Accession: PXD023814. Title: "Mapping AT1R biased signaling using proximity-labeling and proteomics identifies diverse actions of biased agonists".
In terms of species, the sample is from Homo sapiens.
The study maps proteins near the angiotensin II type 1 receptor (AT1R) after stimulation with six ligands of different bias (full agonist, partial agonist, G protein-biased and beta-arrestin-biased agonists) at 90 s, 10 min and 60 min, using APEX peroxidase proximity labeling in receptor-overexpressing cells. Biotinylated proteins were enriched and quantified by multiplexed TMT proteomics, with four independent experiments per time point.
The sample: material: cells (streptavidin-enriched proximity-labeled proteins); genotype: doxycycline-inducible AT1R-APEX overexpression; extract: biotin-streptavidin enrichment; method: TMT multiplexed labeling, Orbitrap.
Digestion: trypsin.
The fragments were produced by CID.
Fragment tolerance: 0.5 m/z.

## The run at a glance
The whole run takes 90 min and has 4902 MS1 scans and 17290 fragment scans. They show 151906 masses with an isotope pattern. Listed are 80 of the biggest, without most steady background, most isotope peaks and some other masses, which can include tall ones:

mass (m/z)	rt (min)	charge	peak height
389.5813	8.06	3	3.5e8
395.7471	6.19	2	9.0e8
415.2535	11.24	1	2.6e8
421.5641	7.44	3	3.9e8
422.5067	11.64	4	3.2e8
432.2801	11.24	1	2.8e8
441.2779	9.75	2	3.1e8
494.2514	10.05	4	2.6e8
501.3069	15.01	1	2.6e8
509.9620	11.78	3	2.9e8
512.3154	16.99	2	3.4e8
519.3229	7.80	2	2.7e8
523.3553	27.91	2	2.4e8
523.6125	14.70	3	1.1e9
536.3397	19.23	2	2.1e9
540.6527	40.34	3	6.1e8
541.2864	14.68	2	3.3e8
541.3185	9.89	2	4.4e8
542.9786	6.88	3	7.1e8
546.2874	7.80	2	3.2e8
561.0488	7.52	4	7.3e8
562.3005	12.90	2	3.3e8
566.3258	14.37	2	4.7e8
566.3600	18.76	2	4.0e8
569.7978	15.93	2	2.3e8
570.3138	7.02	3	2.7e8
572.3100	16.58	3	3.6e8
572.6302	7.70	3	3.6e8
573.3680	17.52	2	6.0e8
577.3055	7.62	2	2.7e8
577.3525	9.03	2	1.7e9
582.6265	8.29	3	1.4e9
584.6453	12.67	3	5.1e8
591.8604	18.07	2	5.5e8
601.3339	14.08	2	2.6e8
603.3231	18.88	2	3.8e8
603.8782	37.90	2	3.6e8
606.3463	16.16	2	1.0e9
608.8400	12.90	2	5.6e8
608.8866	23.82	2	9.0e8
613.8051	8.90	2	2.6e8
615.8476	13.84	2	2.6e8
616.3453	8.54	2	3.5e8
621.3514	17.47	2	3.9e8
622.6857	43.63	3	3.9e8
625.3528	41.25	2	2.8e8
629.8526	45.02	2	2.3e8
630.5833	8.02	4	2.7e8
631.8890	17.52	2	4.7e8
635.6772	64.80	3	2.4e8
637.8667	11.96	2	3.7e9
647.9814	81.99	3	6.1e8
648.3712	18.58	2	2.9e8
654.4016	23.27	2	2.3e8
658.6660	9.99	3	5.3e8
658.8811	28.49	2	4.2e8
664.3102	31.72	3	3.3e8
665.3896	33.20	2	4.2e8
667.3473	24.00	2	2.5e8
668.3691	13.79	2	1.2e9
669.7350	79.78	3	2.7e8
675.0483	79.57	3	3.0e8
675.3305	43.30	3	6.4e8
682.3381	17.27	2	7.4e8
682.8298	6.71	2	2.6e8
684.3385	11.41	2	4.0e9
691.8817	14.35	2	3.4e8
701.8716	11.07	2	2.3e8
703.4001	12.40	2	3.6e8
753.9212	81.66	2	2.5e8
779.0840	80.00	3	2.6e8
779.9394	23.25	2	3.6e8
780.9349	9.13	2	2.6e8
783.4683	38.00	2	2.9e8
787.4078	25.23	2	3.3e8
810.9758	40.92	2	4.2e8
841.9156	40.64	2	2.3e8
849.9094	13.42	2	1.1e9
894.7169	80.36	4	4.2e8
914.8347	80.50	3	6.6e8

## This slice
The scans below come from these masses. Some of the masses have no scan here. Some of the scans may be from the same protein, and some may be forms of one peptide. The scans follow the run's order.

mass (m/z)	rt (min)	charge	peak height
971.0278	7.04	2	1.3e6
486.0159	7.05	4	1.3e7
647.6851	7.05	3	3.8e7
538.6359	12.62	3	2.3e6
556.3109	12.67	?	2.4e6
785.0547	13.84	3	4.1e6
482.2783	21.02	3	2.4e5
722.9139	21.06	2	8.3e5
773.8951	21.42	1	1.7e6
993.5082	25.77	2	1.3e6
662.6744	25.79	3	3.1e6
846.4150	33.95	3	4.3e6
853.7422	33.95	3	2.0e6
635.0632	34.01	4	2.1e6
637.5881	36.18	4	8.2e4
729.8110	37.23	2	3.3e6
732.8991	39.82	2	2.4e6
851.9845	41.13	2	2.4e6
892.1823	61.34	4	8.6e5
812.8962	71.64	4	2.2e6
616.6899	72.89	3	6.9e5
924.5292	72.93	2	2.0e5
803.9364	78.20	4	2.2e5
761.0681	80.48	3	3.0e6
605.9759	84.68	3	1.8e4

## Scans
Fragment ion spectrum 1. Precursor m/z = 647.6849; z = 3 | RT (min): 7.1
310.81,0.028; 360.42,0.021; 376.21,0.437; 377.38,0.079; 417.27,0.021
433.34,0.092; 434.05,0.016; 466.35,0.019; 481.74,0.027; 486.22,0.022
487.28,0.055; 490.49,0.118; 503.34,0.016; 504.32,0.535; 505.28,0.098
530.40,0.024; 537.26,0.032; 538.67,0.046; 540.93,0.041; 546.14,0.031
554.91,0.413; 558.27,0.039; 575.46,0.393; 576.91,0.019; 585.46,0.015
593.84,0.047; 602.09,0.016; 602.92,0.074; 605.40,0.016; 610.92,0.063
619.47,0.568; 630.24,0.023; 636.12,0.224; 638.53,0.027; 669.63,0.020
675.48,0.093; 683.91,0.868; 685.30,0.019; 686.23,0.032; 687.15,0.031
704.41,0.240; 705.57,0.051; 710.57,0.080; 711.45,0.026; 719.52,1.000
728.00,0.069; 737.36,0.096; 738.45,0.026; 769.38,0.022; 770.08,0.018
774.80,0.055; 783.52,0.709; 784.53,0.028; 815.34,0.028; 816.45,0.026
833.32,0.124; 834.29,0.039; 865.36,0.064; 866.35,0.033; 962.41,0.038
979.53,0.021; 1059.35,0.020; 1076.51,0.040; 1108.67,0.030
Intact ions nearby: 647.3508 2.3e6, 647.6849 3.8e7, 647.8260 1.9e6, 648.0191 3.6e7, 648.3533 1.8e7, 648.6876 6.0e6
Labelled peaks: 376.21: y1; 504.32: y2; 575.46: y3; 704.41: y4; 833.32: y5; 962.41: y6; 1076.51: y7; 538.67: y7 2+; 602.92: y8 2+; 537.26: b3; 737.36: b5; 865.36: b6; 433.34: b6 2+; 979.53: b7; 490.49: b7 2+; 1108.67: b8; 554.91: b8 2+; 619.47: b9 2+; 683.91: b10 2+; 719.52: b11 2+; 783.52: b12 2+; 486.22: y2-H2O; 487.28: y2-NH3; 558.27: y3-NH3; 377.38: y1 isotope; 505.28: y2 isotope; 705.57: y4 isotope; 834.29: y5 isotope; 866.35: b6 isotope
First choice: [TMT6plex]-HVATVQNEEEAQK[TMT6plex] (99%)

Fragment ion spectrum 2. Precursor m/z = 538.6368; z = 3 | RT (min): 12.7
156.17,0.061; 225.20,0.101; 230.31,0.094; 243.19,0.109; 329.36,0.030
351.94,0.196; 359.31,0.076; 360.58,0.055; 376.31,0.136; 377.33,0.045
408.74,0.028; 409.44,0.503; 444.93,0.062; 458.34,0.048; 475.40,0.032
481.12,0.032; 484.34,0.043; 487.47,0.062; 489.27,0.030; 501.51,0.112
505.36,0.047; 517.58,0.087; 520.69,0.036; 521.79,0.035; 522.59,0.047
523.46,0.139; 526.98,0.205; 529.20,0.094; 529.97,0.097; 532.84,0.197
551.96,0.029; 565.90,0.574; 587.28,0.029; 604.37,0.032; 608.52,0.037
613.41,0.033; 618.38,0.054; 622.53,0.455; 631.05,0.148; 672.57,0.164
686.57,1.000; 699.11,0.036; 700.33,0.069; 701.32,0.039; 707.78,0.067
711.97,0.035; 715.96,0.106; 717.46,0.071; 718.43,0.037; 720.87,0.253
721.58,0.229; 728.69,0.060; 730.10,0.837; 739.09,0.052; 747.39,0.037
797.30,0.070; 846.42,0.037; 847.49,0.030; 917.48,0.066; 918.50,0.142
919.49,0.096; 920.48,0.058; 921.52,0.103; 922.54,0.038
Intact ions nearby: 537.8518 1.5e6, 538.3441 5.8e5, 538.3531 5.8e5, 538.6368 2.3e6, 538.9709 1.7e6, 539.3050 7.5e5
Labelled peaks: 156.17: y1; 243.19: y2; 484.34: y4; 797.30: y7; 587.28: b1; 351.94: b2 2+; 409.44: b3 2+; 501.51: b5 2+; 565.90: b6 2+; 622.53: b7 2+; 686.57: b8 2+; 730.10: b9 2+; 225.20: y2-H2O; 720.87: b9-H2O 2+; 532.84: prec-H2O 3+
First choice: [TMT6plex]-K[TMT6plex]DDALELQSH (99%)

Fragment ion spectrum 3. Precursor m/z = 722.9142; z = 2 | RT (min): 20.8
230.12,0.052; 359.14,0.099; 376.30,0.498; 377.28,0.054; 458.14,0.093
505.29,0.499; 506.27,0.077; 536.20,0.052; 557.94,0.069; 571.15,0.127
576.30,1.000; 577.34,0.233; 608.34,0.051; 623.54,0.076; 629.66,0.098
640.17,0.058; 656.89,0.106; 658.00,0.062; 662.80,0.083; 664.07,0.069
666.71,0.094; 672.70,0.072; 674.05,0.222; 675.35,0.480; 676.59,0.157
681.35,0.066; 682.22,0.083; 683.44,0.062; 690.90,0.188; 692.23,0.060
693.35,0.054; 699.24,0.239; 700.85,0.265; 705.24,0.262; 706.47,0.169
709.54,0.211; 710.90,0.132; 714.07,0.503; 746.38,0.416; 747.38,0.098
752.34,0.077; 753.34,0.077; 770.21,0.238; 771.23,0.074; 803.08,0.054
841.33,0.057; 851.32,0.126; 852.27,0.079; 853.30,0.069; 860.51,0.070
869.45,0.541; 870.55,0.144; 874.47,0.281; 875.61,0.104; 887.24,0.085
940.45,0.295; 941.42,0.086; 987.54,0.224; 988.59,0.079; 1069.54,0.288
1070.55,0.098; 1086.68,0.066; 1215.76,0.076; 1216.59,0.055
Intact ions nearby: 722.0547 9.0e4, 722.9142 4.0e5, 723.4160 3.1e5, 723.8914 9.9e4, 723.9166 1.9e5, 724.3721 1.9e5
Labelled peaks: 376.30: y1; 505.29: y2; 576.30: y3; 675.35: y4; 746.38: y5; 874.47: y6; 987.54: y7; 1086.68: y8; 1215.76: y9; 608.34: y9 2+; 230.12: b2; 359.14: b3; 458.14: b4; 571.15: b5; 699.24: b6; 770.21: b7; 869.45: b8; 940.45: b9; 1069.54: b10; 681.35: b6-H2O; 682.22: b6-NH3; 752.34: b7-H2O; 753.34: b7-NH3; 851.32: b8-H2O; 841.33: a8; 714.07: prec-H2O 2+; 377.28: y1 isotope; 506.27: y2 isotope; 577.34: y3 isotope; 747.38: y5 isotope; 771.23: b7 isotope; 852.27: b8-H2O isotope; 870.55: b8 isotope; 875.61: y6 isotope; 941.42: b9 isotope; 988.59: y7 isotope; 1070.55: b10 isotope; 1216.59: y9 isotope
First choice: TQEVLQAVAEK[TMT6plex] (99%)

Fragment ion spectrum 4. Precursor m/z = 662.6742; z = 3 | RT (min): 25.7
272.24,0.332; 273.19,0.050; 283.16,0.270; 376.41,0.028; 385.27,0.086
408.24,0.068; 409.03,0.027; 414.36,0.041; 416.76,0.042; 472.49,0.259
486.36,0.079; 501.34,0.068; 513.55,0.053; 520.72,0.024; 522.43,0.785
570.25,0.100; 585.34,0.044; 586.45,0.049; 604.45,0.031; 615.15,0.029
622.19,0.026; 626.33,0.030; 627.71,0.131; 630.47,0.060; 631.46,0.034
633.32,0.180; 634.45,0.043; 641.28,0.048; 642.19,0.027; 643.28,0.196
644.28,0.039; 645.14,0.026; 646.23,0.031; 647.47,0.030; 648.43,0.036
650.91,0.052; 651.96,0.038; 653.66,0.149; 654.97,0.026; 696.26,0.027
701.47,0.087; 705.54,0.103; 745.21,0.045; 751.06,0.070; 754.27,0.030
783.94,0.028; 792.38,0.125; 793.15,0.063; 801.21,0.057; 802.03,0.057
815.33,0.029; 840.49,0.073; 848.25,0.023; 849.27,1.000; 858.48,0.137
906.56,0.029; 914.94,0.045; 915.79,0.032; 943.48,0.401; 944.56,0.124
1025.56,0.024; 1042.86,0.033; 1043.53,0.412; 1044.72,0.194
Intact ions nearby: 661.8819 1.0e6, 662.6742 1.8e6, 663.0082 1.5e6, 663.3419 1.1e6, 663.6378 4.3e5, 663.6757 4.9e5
Labelled peaks: 272.24: y2; 385.27: y3; 486.36: y4; 585.34: y5; 1043.53: y9; 522.43: y9 2+; 586.45: y10 2+; 414.36: b2; 501.34: b3; 943.48: b7; 472.49: b7 2+; 701.47: b11 2+; 906.56: b15 2+; 1025.56: y9-H2O; 643.28: b4-H2O; 792.38: b13-H2O 2+; 849.27: b14-H2O 2+; 633.32: a4; 644.28: b4-H2O isotope; 944.56: b7 isotope; 1044.72: y9 isotope
First choice: [TMT6plex]-ALSC[Carbamidomethyl]PGQPSNC[Carbamidomethyl]VTIPR (99%)

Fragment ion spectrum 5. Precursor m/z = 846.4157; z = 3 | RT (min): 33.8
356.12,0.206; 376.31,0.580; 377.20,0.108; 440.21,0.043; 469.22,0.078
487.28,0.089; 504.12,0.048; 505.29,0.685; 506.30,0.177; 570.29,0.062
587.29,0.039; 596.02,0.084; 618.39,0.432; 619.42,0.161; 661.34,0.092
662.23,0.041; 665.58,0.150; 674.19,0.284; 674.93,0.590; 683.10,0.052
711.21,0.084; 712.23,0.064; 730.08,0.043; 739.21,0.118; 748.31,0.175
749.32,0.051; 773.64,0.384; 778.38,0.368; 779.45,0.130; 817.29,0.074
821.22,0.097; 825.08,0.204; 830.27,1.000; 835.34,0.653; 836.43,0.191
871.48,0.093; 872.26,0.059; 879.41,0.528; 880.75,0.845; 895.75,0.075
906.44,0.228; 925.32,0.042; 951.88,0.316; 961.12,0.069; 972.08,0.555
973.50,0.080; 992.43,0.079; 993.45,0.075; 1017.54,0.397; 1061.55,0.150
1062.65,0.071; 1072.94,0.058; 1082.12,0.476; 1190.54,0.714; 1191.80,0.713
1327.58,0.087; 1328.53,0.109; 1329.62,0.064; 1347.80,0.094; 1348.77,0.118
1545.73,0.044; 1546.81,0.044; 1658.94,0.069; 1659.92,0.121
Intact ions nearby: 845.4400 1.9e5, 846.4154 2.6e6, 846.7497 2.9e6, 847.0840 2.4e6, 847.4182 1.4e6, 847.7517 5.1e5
Labelled peaks: 376.31: y1; 505.29: y2; 618.39: y3; 778.38: y4; 879.41: y5; 440.21: y5 2+; 992.43: y6; 1347.80: y9; 674.19: y9 2+; 739.21: y10 2+; 895.75: y13 2+; 661.34: b5; 748.31: b6; 835.34: b7; 1190.54: b10; 596.02: b10 2+; 1545.73: b13; 773.64: b13 2+; 830.27: b14 2+; 880.75: b15 2+; 487.28: y2-H2O; 730.08: y10-H2O 2+; 817.29: b7-H2O; 871.48: b15-H2O 2+; 1061.55: b9 or y17 2+; 377.20: y1 isotope; 506.30: y2 isotope; 619.42: y3 isotope; 662.23: b5 isotope; 749.32: b6 isotope; 779.45: y4 isotope; 836.43: b7 isotope; 1546.81: b13 isotope
First choice: [TMT6plex]-GESSASSPEEPEEITC[Carbamidomethyl]LEK[TMT6plex] (99%)

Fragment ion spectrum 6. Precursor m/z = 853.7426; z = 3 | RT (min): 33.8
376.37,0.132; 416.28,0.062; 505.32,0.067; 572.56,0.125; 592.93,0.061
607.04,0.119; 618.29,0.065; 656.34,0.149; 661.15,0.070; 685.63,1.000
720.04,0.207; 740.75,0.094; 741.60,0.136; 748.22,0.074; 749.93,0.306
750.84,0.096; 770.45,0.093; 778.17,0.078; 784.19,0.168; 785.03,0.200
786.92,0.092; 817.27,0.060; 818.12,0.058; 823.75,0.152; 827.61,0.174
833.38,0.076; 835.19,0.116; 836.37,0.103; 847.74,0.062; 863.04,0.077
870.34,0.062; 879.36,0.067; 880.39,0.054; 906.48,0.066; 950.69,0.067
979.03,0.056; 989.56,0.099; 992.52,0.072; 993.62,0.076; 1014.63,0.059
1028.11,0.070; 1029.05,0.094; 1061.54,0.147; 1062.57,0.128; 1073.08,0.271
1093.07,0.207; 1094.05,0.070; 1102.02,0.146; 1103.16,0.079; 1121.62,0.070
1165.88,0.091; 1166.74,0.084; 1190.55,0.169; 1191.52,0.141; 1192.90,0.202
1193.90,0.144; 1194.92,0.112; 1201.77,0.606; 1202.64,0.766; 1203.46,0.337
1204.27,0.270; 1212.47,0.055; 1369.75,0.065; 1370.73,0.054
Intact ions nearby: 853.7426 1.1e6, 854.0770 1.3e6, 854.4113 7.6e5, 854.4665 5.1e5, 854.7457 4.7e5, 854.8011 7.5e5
Labelled peaks: no ion series assigned
First choice: no peptide assigned

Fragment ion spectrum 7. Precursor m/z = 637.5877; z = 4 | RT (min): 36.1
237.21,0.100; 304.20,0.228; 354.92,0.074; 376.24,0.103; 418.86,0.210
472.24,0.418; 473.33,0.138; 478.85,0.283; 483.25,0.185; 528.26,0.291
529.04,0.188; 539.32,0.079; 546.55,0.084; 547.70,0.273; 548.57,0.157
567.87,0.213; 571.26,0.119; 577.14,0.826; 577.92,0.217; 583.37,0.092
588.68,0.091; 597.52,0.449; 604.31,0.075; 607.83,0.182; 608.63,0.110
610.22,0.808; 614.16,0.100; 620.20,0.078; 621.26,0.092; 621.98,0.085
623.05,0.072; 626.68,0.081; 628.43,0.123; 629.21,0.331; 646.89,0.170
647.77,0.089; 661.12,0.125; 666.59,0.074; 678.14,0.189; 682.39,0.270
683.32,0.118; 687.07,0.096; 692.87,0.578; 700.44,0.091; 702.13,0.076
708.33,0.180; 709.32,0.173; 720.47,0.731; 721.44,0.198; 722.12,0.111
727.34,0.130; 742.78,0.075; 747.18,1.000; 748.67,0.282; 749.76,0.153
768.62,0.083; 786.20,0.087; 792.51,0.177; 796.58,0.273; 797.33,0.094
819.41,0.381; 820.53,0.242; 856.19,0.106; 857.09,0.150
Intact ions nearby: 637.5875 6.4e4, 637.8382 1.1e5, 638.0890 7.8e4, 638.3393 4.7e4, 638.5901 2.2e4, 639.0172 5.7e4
Labelled peaks: 304.20: y2; 720.47: y6; 819.41: y7; 628.43: y11 2+; 678.14: y12 2+; 727.34: y13 2+; 692.87: y18 3+; 472.24: b2; 708.33: b4; 354.92: b4 2+; 418.86: b5 2+; 483.25: b6 2+; 597.52: b8 2+; 646.89: b9 2+; 682.39: b10 2+; 747.18: b11 2+; 796.58: b12 2+; 577.14: b13 3+; 610.22: b14 3+; 473.33: b2 isotope; 721.44: y6 isotope; 820.53: y7 isotope
First choice: [TMT6plex]-IEVHQEEVVAEVHVSTVEER (99%)

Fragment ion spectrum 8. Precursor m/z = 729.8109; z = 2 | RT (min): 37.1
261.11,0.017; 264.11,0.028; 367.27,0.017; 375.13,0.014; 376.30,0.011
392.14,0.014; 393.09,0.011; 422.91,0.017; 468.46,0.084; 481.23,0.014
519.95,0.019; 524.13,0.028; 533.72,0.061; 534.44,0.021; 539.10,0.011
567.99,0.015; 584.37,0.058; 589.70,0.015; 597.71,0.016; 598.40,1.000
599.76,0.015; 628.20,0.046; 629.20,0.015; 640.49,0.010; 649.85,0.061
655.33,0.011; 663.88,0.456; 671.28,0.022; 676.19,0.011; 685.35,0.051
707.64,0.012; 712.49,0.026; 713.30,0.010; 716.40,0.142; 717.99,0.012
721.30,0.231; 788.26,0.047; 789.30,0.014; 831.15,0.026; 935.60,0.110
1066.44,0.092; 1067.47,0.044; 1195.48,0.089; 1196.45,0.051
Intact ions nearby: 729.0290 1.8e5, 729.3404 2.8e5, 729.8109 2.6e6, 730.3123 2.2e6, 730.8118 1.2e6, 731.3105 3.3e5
Labelled peaks: 264.11: y2; 524.13: y4; 671.28: y5; 831.15: y6; 628.20: b3; 788.26: b4; 935.60: b5; 468.46: b5 2+; 1066.44: b6; 533.72: b6 2+; 1195.48: b7; 598.40: b7 2+; 663.88: b8 2+; 629.20: b3 isotope; 789.30: b4 isotope; 1067.47: b6 isotope; 1196.45: b7 isotope
First choice: [TMT6plex]-HNFC[Carbamidomethyl]FMEMN (99%)

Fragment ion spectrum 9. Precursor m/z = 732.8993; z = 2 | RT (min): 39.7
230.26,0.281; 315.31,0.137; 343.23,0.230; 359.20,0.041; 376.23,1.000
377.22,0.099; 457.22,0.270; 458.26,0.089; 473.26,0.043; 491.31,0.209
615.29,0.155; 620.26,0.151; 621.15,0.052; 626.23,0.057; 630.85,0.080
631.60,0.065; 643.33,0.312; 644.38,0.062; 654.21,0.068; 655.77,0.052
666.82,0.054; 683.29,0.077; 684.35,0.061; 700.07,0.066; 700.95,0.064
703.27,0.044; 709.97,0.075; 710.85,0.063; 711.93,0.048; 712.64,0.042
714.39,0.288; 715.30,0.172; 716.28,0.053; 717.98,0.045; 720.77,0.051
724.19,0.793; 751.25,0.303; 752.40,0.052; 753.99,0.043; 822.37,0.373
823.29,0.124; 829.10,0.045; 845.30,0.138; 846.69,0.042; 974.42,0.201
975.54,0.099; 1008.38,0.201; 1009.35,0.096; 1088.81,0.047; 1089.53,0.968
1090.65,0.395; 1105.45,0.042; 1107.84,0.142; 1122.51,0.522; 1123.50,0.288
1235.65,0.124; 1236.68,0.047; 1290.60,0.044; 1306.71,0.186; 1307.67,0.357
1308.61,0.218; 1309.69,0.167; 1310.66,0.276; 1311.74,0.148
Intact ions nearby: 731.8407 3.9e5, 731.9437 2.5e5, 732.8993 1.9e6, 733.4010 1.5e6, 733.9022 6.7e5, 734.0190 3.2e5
Labelled peaks: 376.23: y1; 491.31: y2; 620.26: y3; 751.25: y4; 822.37: y5; 1008.38: y6; 1122.51: y7; 343.23: b1; 457.22: b2; 643.33: b3; 714.39: b4; 845.30: b5; 974.42: b6; 1089.53: b7; 359.20: y1-NH3; 473.26: y2-H2O; 1105.45: y7-NH3; 626.23: b3-NH3; 315.31: a1; 615.29: a3; 724.19: prec-H2O 2+; 377.22: y1 isotope; 458.26: b2 isotope; 621.15: y3 isotope; 644.38: b3 isotope; 715.30: b4 isotope; 752.40: y4 isotope; 823.29: y5 isotope; 975.54: b6 isotope; 1009.35: y6 isotope; 1090.65: b7 isotope; 1123.50: y7 isotope
First choice: [TMT6plex]-INWAMEDK[TMT6plex] (99%)

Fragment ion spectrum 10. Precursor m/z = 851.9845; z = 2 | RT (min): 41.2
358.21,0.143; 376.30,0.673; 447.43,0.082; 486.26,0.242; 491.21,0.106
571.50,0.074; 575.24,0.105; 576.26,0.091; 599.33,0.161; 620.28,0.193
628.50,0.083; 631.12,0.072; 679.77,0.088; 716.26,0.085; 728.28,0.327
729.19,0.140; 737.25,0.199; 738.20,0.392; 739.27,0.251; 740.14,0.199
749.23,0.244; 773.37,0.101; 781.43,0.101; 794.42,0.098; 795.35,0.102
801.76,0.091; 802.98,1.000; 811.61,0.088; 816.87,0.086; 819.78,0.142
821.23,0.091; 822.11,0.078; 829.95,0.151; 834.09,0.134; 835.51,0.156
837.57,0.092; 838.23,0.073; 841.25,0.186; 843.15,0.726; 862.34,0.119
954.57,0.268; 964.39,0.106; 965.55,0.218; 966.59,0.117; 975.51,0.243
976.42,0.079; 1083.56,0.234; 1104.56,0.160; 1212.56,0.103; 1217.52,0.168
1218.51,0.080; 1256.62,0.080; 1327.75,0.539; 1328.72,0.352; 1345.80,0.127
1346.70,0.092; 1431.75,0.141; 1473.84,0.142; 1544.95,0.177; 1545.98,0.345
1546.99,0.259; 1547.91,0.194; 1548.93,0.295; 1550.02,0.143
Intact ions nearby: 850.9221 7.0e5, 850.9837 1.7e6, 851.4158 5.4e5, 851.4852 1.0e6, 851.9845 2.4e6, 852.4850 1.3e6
Labelled peaks: 376.30: y1; 491.21: y2; 620.28: y3; 749.23: y4; 862.34: y5; 975.51: y6; 1104.56: y7; 1217.52: y8; 1345.80: y9; 358.21: b1; 486.26: b2; 599.33: b3; 728.28: b4; 841.25: b5; 954.57: b6; 1083.56: b7; 1212.56: b8; 1327.75: b9; 571.50: a3; 843.15: prec-H2O 2+; 729.19: b4 isotope; 976.42: y6 isotope; 1218.51: y8 isotope; 1328.72: b9 isotope; 1346.70: y9 isotope
First choice: [TMT6plex]-QQLELLEEDK[TMT6plex] (99%)

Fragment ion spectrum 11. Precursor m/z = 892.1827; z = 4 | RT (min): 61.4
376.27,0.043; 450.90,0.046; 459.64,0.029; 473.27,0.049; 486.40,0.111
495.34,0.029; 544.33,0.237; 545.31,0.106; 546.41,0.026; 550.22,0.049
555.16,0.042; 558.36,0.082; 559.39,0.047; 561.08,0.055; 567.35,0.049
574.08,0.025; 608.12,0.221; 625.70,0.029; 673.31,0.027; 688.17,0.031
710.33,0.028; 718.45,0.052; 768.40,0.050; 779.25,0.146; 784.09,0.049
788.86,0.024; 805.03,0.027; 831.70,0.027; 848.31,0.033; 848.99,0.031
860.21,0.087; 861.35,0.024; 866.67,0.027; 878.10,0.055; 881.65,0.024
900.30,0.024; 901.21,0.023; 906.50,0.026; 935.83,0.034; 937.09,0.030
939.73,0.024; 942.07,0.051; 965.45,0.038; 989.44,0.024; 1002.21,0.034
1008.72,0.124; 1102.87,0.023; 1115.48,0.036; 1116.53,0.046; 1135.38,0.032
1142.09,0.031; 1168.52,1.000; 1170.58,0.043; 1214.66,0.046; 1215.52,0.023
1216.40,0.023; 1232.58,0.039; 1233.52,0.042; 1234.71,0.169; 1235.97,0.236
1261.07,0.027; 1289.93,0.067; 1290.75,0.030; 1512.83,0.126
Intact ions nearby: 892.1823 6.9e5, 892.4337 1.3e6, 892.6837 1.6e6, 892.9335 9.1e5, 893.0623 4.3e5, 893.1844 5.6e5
Labelled peaks: 376.27: y1; 544.33: y3; 673.31: y4; 989.44: b7; 1234.71: b21 2+; 1214.66: b10-H2O; 1512.83: b13-NH3; 545.31: y3 isotope; 1215.52: b10-H2O isotope
First choice: [TMT6plex]-TEVEETAGSVPAEELVEMDAEPQEAEPAK[TMT6plex] + a sodium ion in place of a proton (+21.982 Da) (site open) (40%); else something else (60%)

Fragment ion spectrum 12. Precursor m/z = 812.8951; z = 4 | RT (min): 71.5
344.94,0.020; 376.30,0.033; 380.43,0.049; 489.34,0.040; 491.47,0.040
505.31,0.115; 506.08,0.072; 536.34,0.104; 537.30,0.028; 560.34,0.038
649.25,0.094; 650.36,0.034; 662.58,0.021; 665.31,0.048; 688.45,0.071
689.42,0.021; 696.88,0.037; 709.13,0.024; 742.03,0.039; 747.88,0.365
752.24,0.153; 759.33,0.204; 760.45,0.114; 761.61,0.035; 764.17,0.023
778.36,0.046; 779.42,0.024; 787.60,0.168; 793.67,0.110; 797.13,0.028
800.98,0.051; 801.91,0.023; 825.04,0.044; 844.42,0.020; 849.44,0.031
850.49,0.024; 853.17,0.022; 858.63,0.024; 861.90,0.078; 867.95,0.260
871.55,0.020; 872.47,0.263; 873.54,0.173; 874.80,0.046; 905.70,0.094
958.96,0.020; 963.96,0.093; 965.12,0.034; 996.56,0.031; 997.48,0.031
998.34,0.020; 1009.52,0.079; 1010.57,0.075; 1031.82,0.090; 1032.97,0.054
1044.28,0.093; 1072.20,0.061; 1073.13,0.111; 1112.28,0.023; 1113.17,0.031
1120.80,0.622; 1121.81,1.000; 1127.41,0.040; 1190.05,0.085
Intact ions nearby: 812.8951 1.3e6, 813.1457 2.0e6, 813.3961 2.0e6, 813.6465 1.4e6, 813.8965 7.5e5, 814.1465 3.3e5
Labelled peaks: 376.30: y1; 536.34: y2; 649.25: y3; 778.36: y4; 849.44: y5; 996.56: y6; 1072.20: y16 2+; 1120.80: y17 2+; 489.34: b3; 560.34: b4; 688.45: b5; 759.33: b6; 872.47: b7; 1009.52: b8; 505.31: b8 2+; 537.30: y2 isotope; 650.36: y3 isotope; 689.42: b5 isotope; 760.45: b6 isotope; 779.42: y4 isotope; 873.54: b7 isotope
First choice: [TMT6plex]-TSAAQAIHPGC[Carbamidomethyl]GFLSENMEFAELC[Carbamidomethyl]K[TMT6plex] with a sodium ion in place of a proton (+21.982 Da); the site is not settled (90%)

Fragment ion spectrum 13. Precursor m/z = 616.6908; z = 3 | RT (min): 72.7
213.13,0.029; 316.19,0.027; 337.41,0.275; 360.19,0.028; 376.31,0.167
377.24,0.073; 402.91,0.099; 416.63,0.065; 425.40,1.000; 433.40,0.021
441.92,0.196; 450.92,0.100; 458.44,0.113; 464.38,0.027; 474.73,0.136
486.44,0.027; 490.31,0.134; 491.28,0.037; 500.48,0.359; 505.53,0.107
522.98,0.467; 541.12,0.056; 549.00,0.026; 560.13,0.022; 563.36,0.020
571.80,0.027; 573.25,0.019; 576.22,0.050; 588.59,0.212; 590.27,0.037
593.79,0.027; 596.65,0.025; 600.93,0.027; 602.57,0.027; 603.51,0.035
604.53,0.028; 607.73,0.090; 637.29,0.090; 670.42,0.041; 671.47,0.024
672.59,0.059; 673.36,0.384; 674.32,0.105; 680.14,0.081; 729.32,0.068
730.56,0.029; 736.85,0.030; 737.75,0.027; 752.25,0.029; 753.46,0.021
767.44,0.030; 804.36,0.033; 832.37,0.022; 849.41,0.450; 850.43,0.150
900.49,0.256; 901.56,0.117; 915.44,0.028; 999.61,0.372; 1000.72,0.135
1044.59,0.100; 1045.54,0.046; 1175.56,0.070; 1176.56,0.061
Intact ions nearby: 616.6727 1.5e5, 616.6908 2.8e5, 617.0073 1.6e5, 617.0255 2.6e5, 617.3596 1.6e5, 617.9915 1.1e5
Labelled peaks: 376.31: y1; 490.31: y2; 637.29: y3; 752.25: y4; 849.41: y5; 425.40: y5 2+; 474.73: y6 2+; 670.42: b4; 900.49: b6; 450.92: b6 2+; 999.61: b7; 500.48: b7 2+; 549.00: b8 2+; 680.14: b10 2+; 736.85: b11 2+; 832.37: y5-NH3; 441.92: b6-H2O 2+; 850.43: y5 isotope; 901.56: b6 isotope; 1000.72: b7 isotope
First choice: [TMT6plex]-LVDITEVPDFNK[TMT6plex] (99%)

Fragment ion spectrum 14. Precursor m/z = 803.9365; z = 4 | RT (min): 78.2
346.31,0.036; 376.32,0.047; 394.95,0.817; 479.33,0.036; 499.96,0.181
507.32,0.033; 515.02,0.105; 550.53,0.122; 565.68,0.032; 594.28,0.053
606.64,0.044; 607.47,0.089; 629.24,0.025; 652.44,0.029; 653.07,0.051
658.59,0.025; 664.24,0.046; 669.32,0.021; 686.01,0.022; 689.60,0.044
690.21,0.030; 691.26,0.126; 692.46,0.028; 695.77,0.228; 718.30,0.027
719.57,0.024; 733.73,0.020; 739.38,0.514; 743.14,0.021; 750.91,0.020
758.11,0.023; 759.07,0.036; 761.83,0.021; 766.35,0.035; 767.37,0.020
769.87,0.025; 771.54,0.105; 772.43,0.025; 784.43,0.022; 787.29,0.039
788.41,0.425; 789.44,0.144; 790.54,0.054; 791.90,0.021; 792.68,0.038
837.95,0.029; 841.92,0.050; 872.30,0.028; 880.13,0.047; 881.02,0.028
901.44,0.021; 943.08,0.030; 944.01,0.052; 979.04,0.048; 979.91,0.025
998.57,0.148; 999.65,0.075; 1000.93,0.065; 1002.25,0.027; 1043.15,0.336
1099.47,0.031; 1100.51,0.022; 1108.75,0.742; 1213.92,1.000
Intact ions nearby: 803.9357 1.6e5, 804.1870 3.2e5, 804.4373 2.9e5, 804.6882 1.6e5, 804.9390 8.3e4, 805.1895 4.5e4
Labelled peaks: 376.32: y1; 507.32: y2; 594.28: y3; 691.26: y4; 788.41: y5; 394.95: y5 2+; 901.44: y6; 998.57: y7; 499.96: y7 2+; 944.01: y15 2+; 515.02: b7 2+; 550.53: b8 2+; 943.08: b15 2+; 692.46: y4 isotope; 789.44: y5 isotope; 999.65: y7 isotope
First choice: [TMT6plex]-EQELEVAAINPNHPLAQMPLPPSMK[TMT6plex] (99%)

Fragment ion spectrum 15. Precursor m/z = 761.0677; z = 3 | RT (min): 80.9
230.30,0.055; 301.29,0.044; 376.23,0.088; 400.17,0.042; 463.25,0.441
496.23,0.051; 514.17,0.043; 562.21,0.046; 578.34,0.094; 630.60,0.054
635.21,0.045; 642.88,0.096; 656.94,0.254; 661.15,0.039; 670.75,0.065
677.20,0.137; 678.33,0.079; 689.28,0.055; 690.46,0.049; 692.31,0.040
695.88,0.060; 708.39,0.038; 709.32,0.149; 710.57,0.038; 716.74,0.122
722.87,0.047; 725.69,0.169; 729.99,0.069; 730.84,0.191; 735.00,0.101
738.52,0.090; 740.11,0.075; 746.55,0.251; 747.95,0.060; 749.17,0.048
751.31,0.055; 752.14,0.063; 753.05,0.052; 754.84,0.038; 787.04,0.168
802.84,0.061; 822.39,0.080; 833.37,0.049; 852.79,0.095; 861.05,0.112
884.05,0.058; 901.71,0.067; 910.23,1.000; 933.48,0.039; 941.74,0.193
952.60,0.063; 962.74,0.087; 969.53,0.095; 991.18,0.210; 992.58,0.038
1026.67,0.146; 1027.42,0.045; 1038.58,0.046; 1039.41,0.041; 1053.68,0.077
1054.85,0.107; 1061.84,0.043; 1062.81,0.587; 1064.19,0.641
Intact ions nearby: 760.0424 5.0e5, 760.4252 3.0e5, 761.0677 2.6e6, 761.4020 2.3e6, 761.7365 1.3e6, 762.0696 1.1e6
Labelled peaks: 376.23: y1; 463.25: y2; 578.34: y3; 709.32: y4; 822.39: y5; 969.53: y6; 689.28: y10 2+; 802.84: y13 2+; 941.74: y15 2+; 991.18: y16 2+; 301.29: b1; 400.17: b2; 677.20: b4; 833.37: b6; 656.94: b11 2+; 730.84: b12 2+; 787.04: b13 2+; 852.79: b14 2+; 910.23: b15 2+; 692.31: y4-NH3; 496.23: b3-H2O; 678.33: b4 isotope
First choice: [TMT6plex]-AVNYVGAGTVEFIMDSK[TMT6plex] and a sodium ion in place of a proton (+21.982 Da), position not fixed by the fragments (90%)

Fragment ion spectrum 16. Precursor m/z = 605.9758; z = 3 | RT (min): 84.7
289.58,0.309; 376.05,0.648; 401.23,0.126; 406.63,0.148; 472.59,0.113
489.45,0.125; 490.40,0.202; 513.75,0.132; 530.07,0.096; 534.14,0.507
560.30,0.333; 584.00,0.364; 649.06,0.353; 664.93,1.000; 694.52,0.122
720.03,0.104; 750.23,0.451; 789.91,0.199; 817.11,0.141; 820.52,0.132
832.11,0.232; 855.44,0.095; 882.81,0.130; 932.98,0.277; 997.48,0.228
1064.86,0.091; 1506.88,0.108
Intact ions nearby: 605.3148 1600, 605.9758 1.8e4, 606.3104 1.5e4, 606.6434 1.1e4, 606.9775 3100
Labelled peaks: no ion series assigned
First choice: no reliable match

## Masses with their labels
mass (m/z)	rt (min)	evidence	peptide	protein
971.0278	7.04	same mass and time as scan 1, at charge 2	[TMT6plex]-HVATVQNEEEAQK[TMT6plex]	C1orf21
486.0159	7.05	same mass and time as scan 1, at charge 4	[TMT6plex]-HVATVQNEEEAQK[TMT6plex]	C1orf21
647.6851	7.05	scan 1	[TMT6plex]-HVATVQNEEEAQK[TMT6plex]	C1orf21
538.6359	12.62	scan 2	[TMT6plex]-K[TMT6plex]DDALELQSH	AKAP12
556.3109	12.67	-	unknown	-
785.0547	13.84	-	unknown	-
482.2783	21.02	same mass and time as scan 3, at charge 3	TQEVLQAVAEK[TMT6plex]	AKAP12
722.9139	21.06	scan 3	TQEVLQAVAEK[TMT6plex]	AKAP12
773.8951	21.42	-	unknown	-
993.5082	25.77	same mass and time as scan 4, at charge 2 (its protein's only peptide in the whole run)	[TMT6plex]-ALSC[Carbamidomethyl]PGQPSNC[Carbamidomethyl]VTIPR	SMAD1 (rests on one peptide)
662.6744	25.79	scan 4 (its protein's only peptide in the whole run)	[TMT6plex]-ALSC[Carbamidomethyl]PGQPSNC[Carbamidomethyl]VTIPR	SMAD1 (rests on one peptide)
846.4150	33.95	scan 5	[TMT6plex]-GESSASSPEEPEEITC[Carbamidomethyl]LEK[TMT6plex]	AKAP12
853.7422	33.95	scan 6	unknown	-
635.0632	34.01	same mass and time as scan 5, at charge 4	[TMT6plex]-GESSASSPEEPEEITC[Carbamidomethyl]LEK[TMT6plex]	AKAP12
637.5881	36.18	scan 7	[TMT6plex]-IEVHQEEVVAEVHVSTVEER	AKAP12
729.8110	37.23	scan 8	[TMT6plex]-HNFC[Carbamidomethyl]FMEMN	MCCC1
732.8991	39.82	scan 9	[TMT6plex]-INWAMEDK[TMT6plex]	TXNL4A
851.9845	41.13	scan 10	[TMT6plex]-QQLELLEEDK[TMT6plex]	SHTN1
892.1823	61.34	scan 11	[TMT6plex]-TEVEETAGSVPAEELVEMDAEPQEAEPAK[TMT6plex] and a sodium ion in place of a proton (+21.982 Da), position not fixed by the fragments (only a guess)	AKAP12, if the peptide is right
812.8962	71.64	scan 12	[TMT6plex]-TSAAQAIHPGC[Carbamidomethyl]GFLSENMEFAELC[Carbamidomethyl]K[TMT6plex] + a sodium ion in place of a proton (+21.982 Da) (site open)	MCCC1
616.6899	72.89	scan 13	[TMT6plex]-LVDITEVPDFNK[TMT6plex]	TXNL4A
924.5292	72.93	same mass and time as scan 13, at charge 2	[TMT6plex]-LVDITEVPDFNK[TMT6plex]	TXNL4A
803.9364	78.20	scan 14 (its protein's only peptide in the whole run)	[TMT6plex]-EQELEVAAINPNHPLAQMPLPPSMK[TMT6plex]	RPTOR (rests on one peptide)
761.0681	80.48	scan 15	[TMT6plex]-AVNYVGAGTVEFIMDSK[TMT6plex], carrying a sodium ion in place of a proton (+21.982 Da) at an undetermined site	MCCC1
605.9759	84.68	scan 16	unknown	-

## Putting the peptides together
- Scans 2, 3, 5 and 7: 4 peptides of A-kinase anchor protein 12 (AKAP12, Q02952). These scans cover residues 408-427, 563-581, 1039-1049 and 1316-1325 of its 1782 residues. Scan 11 may belong here too.
- Scans 8, 12 and 15: 3 peptides of Methylcrotonoyl-CoA carboxylase subunit alpha, mitochondrial (MCCC1, Q96RQ3). These scans cover residues 119-143 and 312-337 of its 725 residues.
- Scans 9 and 13: 2 peptides of Thioredoxin-like protein 4A (TXNL4A, P83876). These scans cover residues 60-71 and 102-109 of its 142 residues.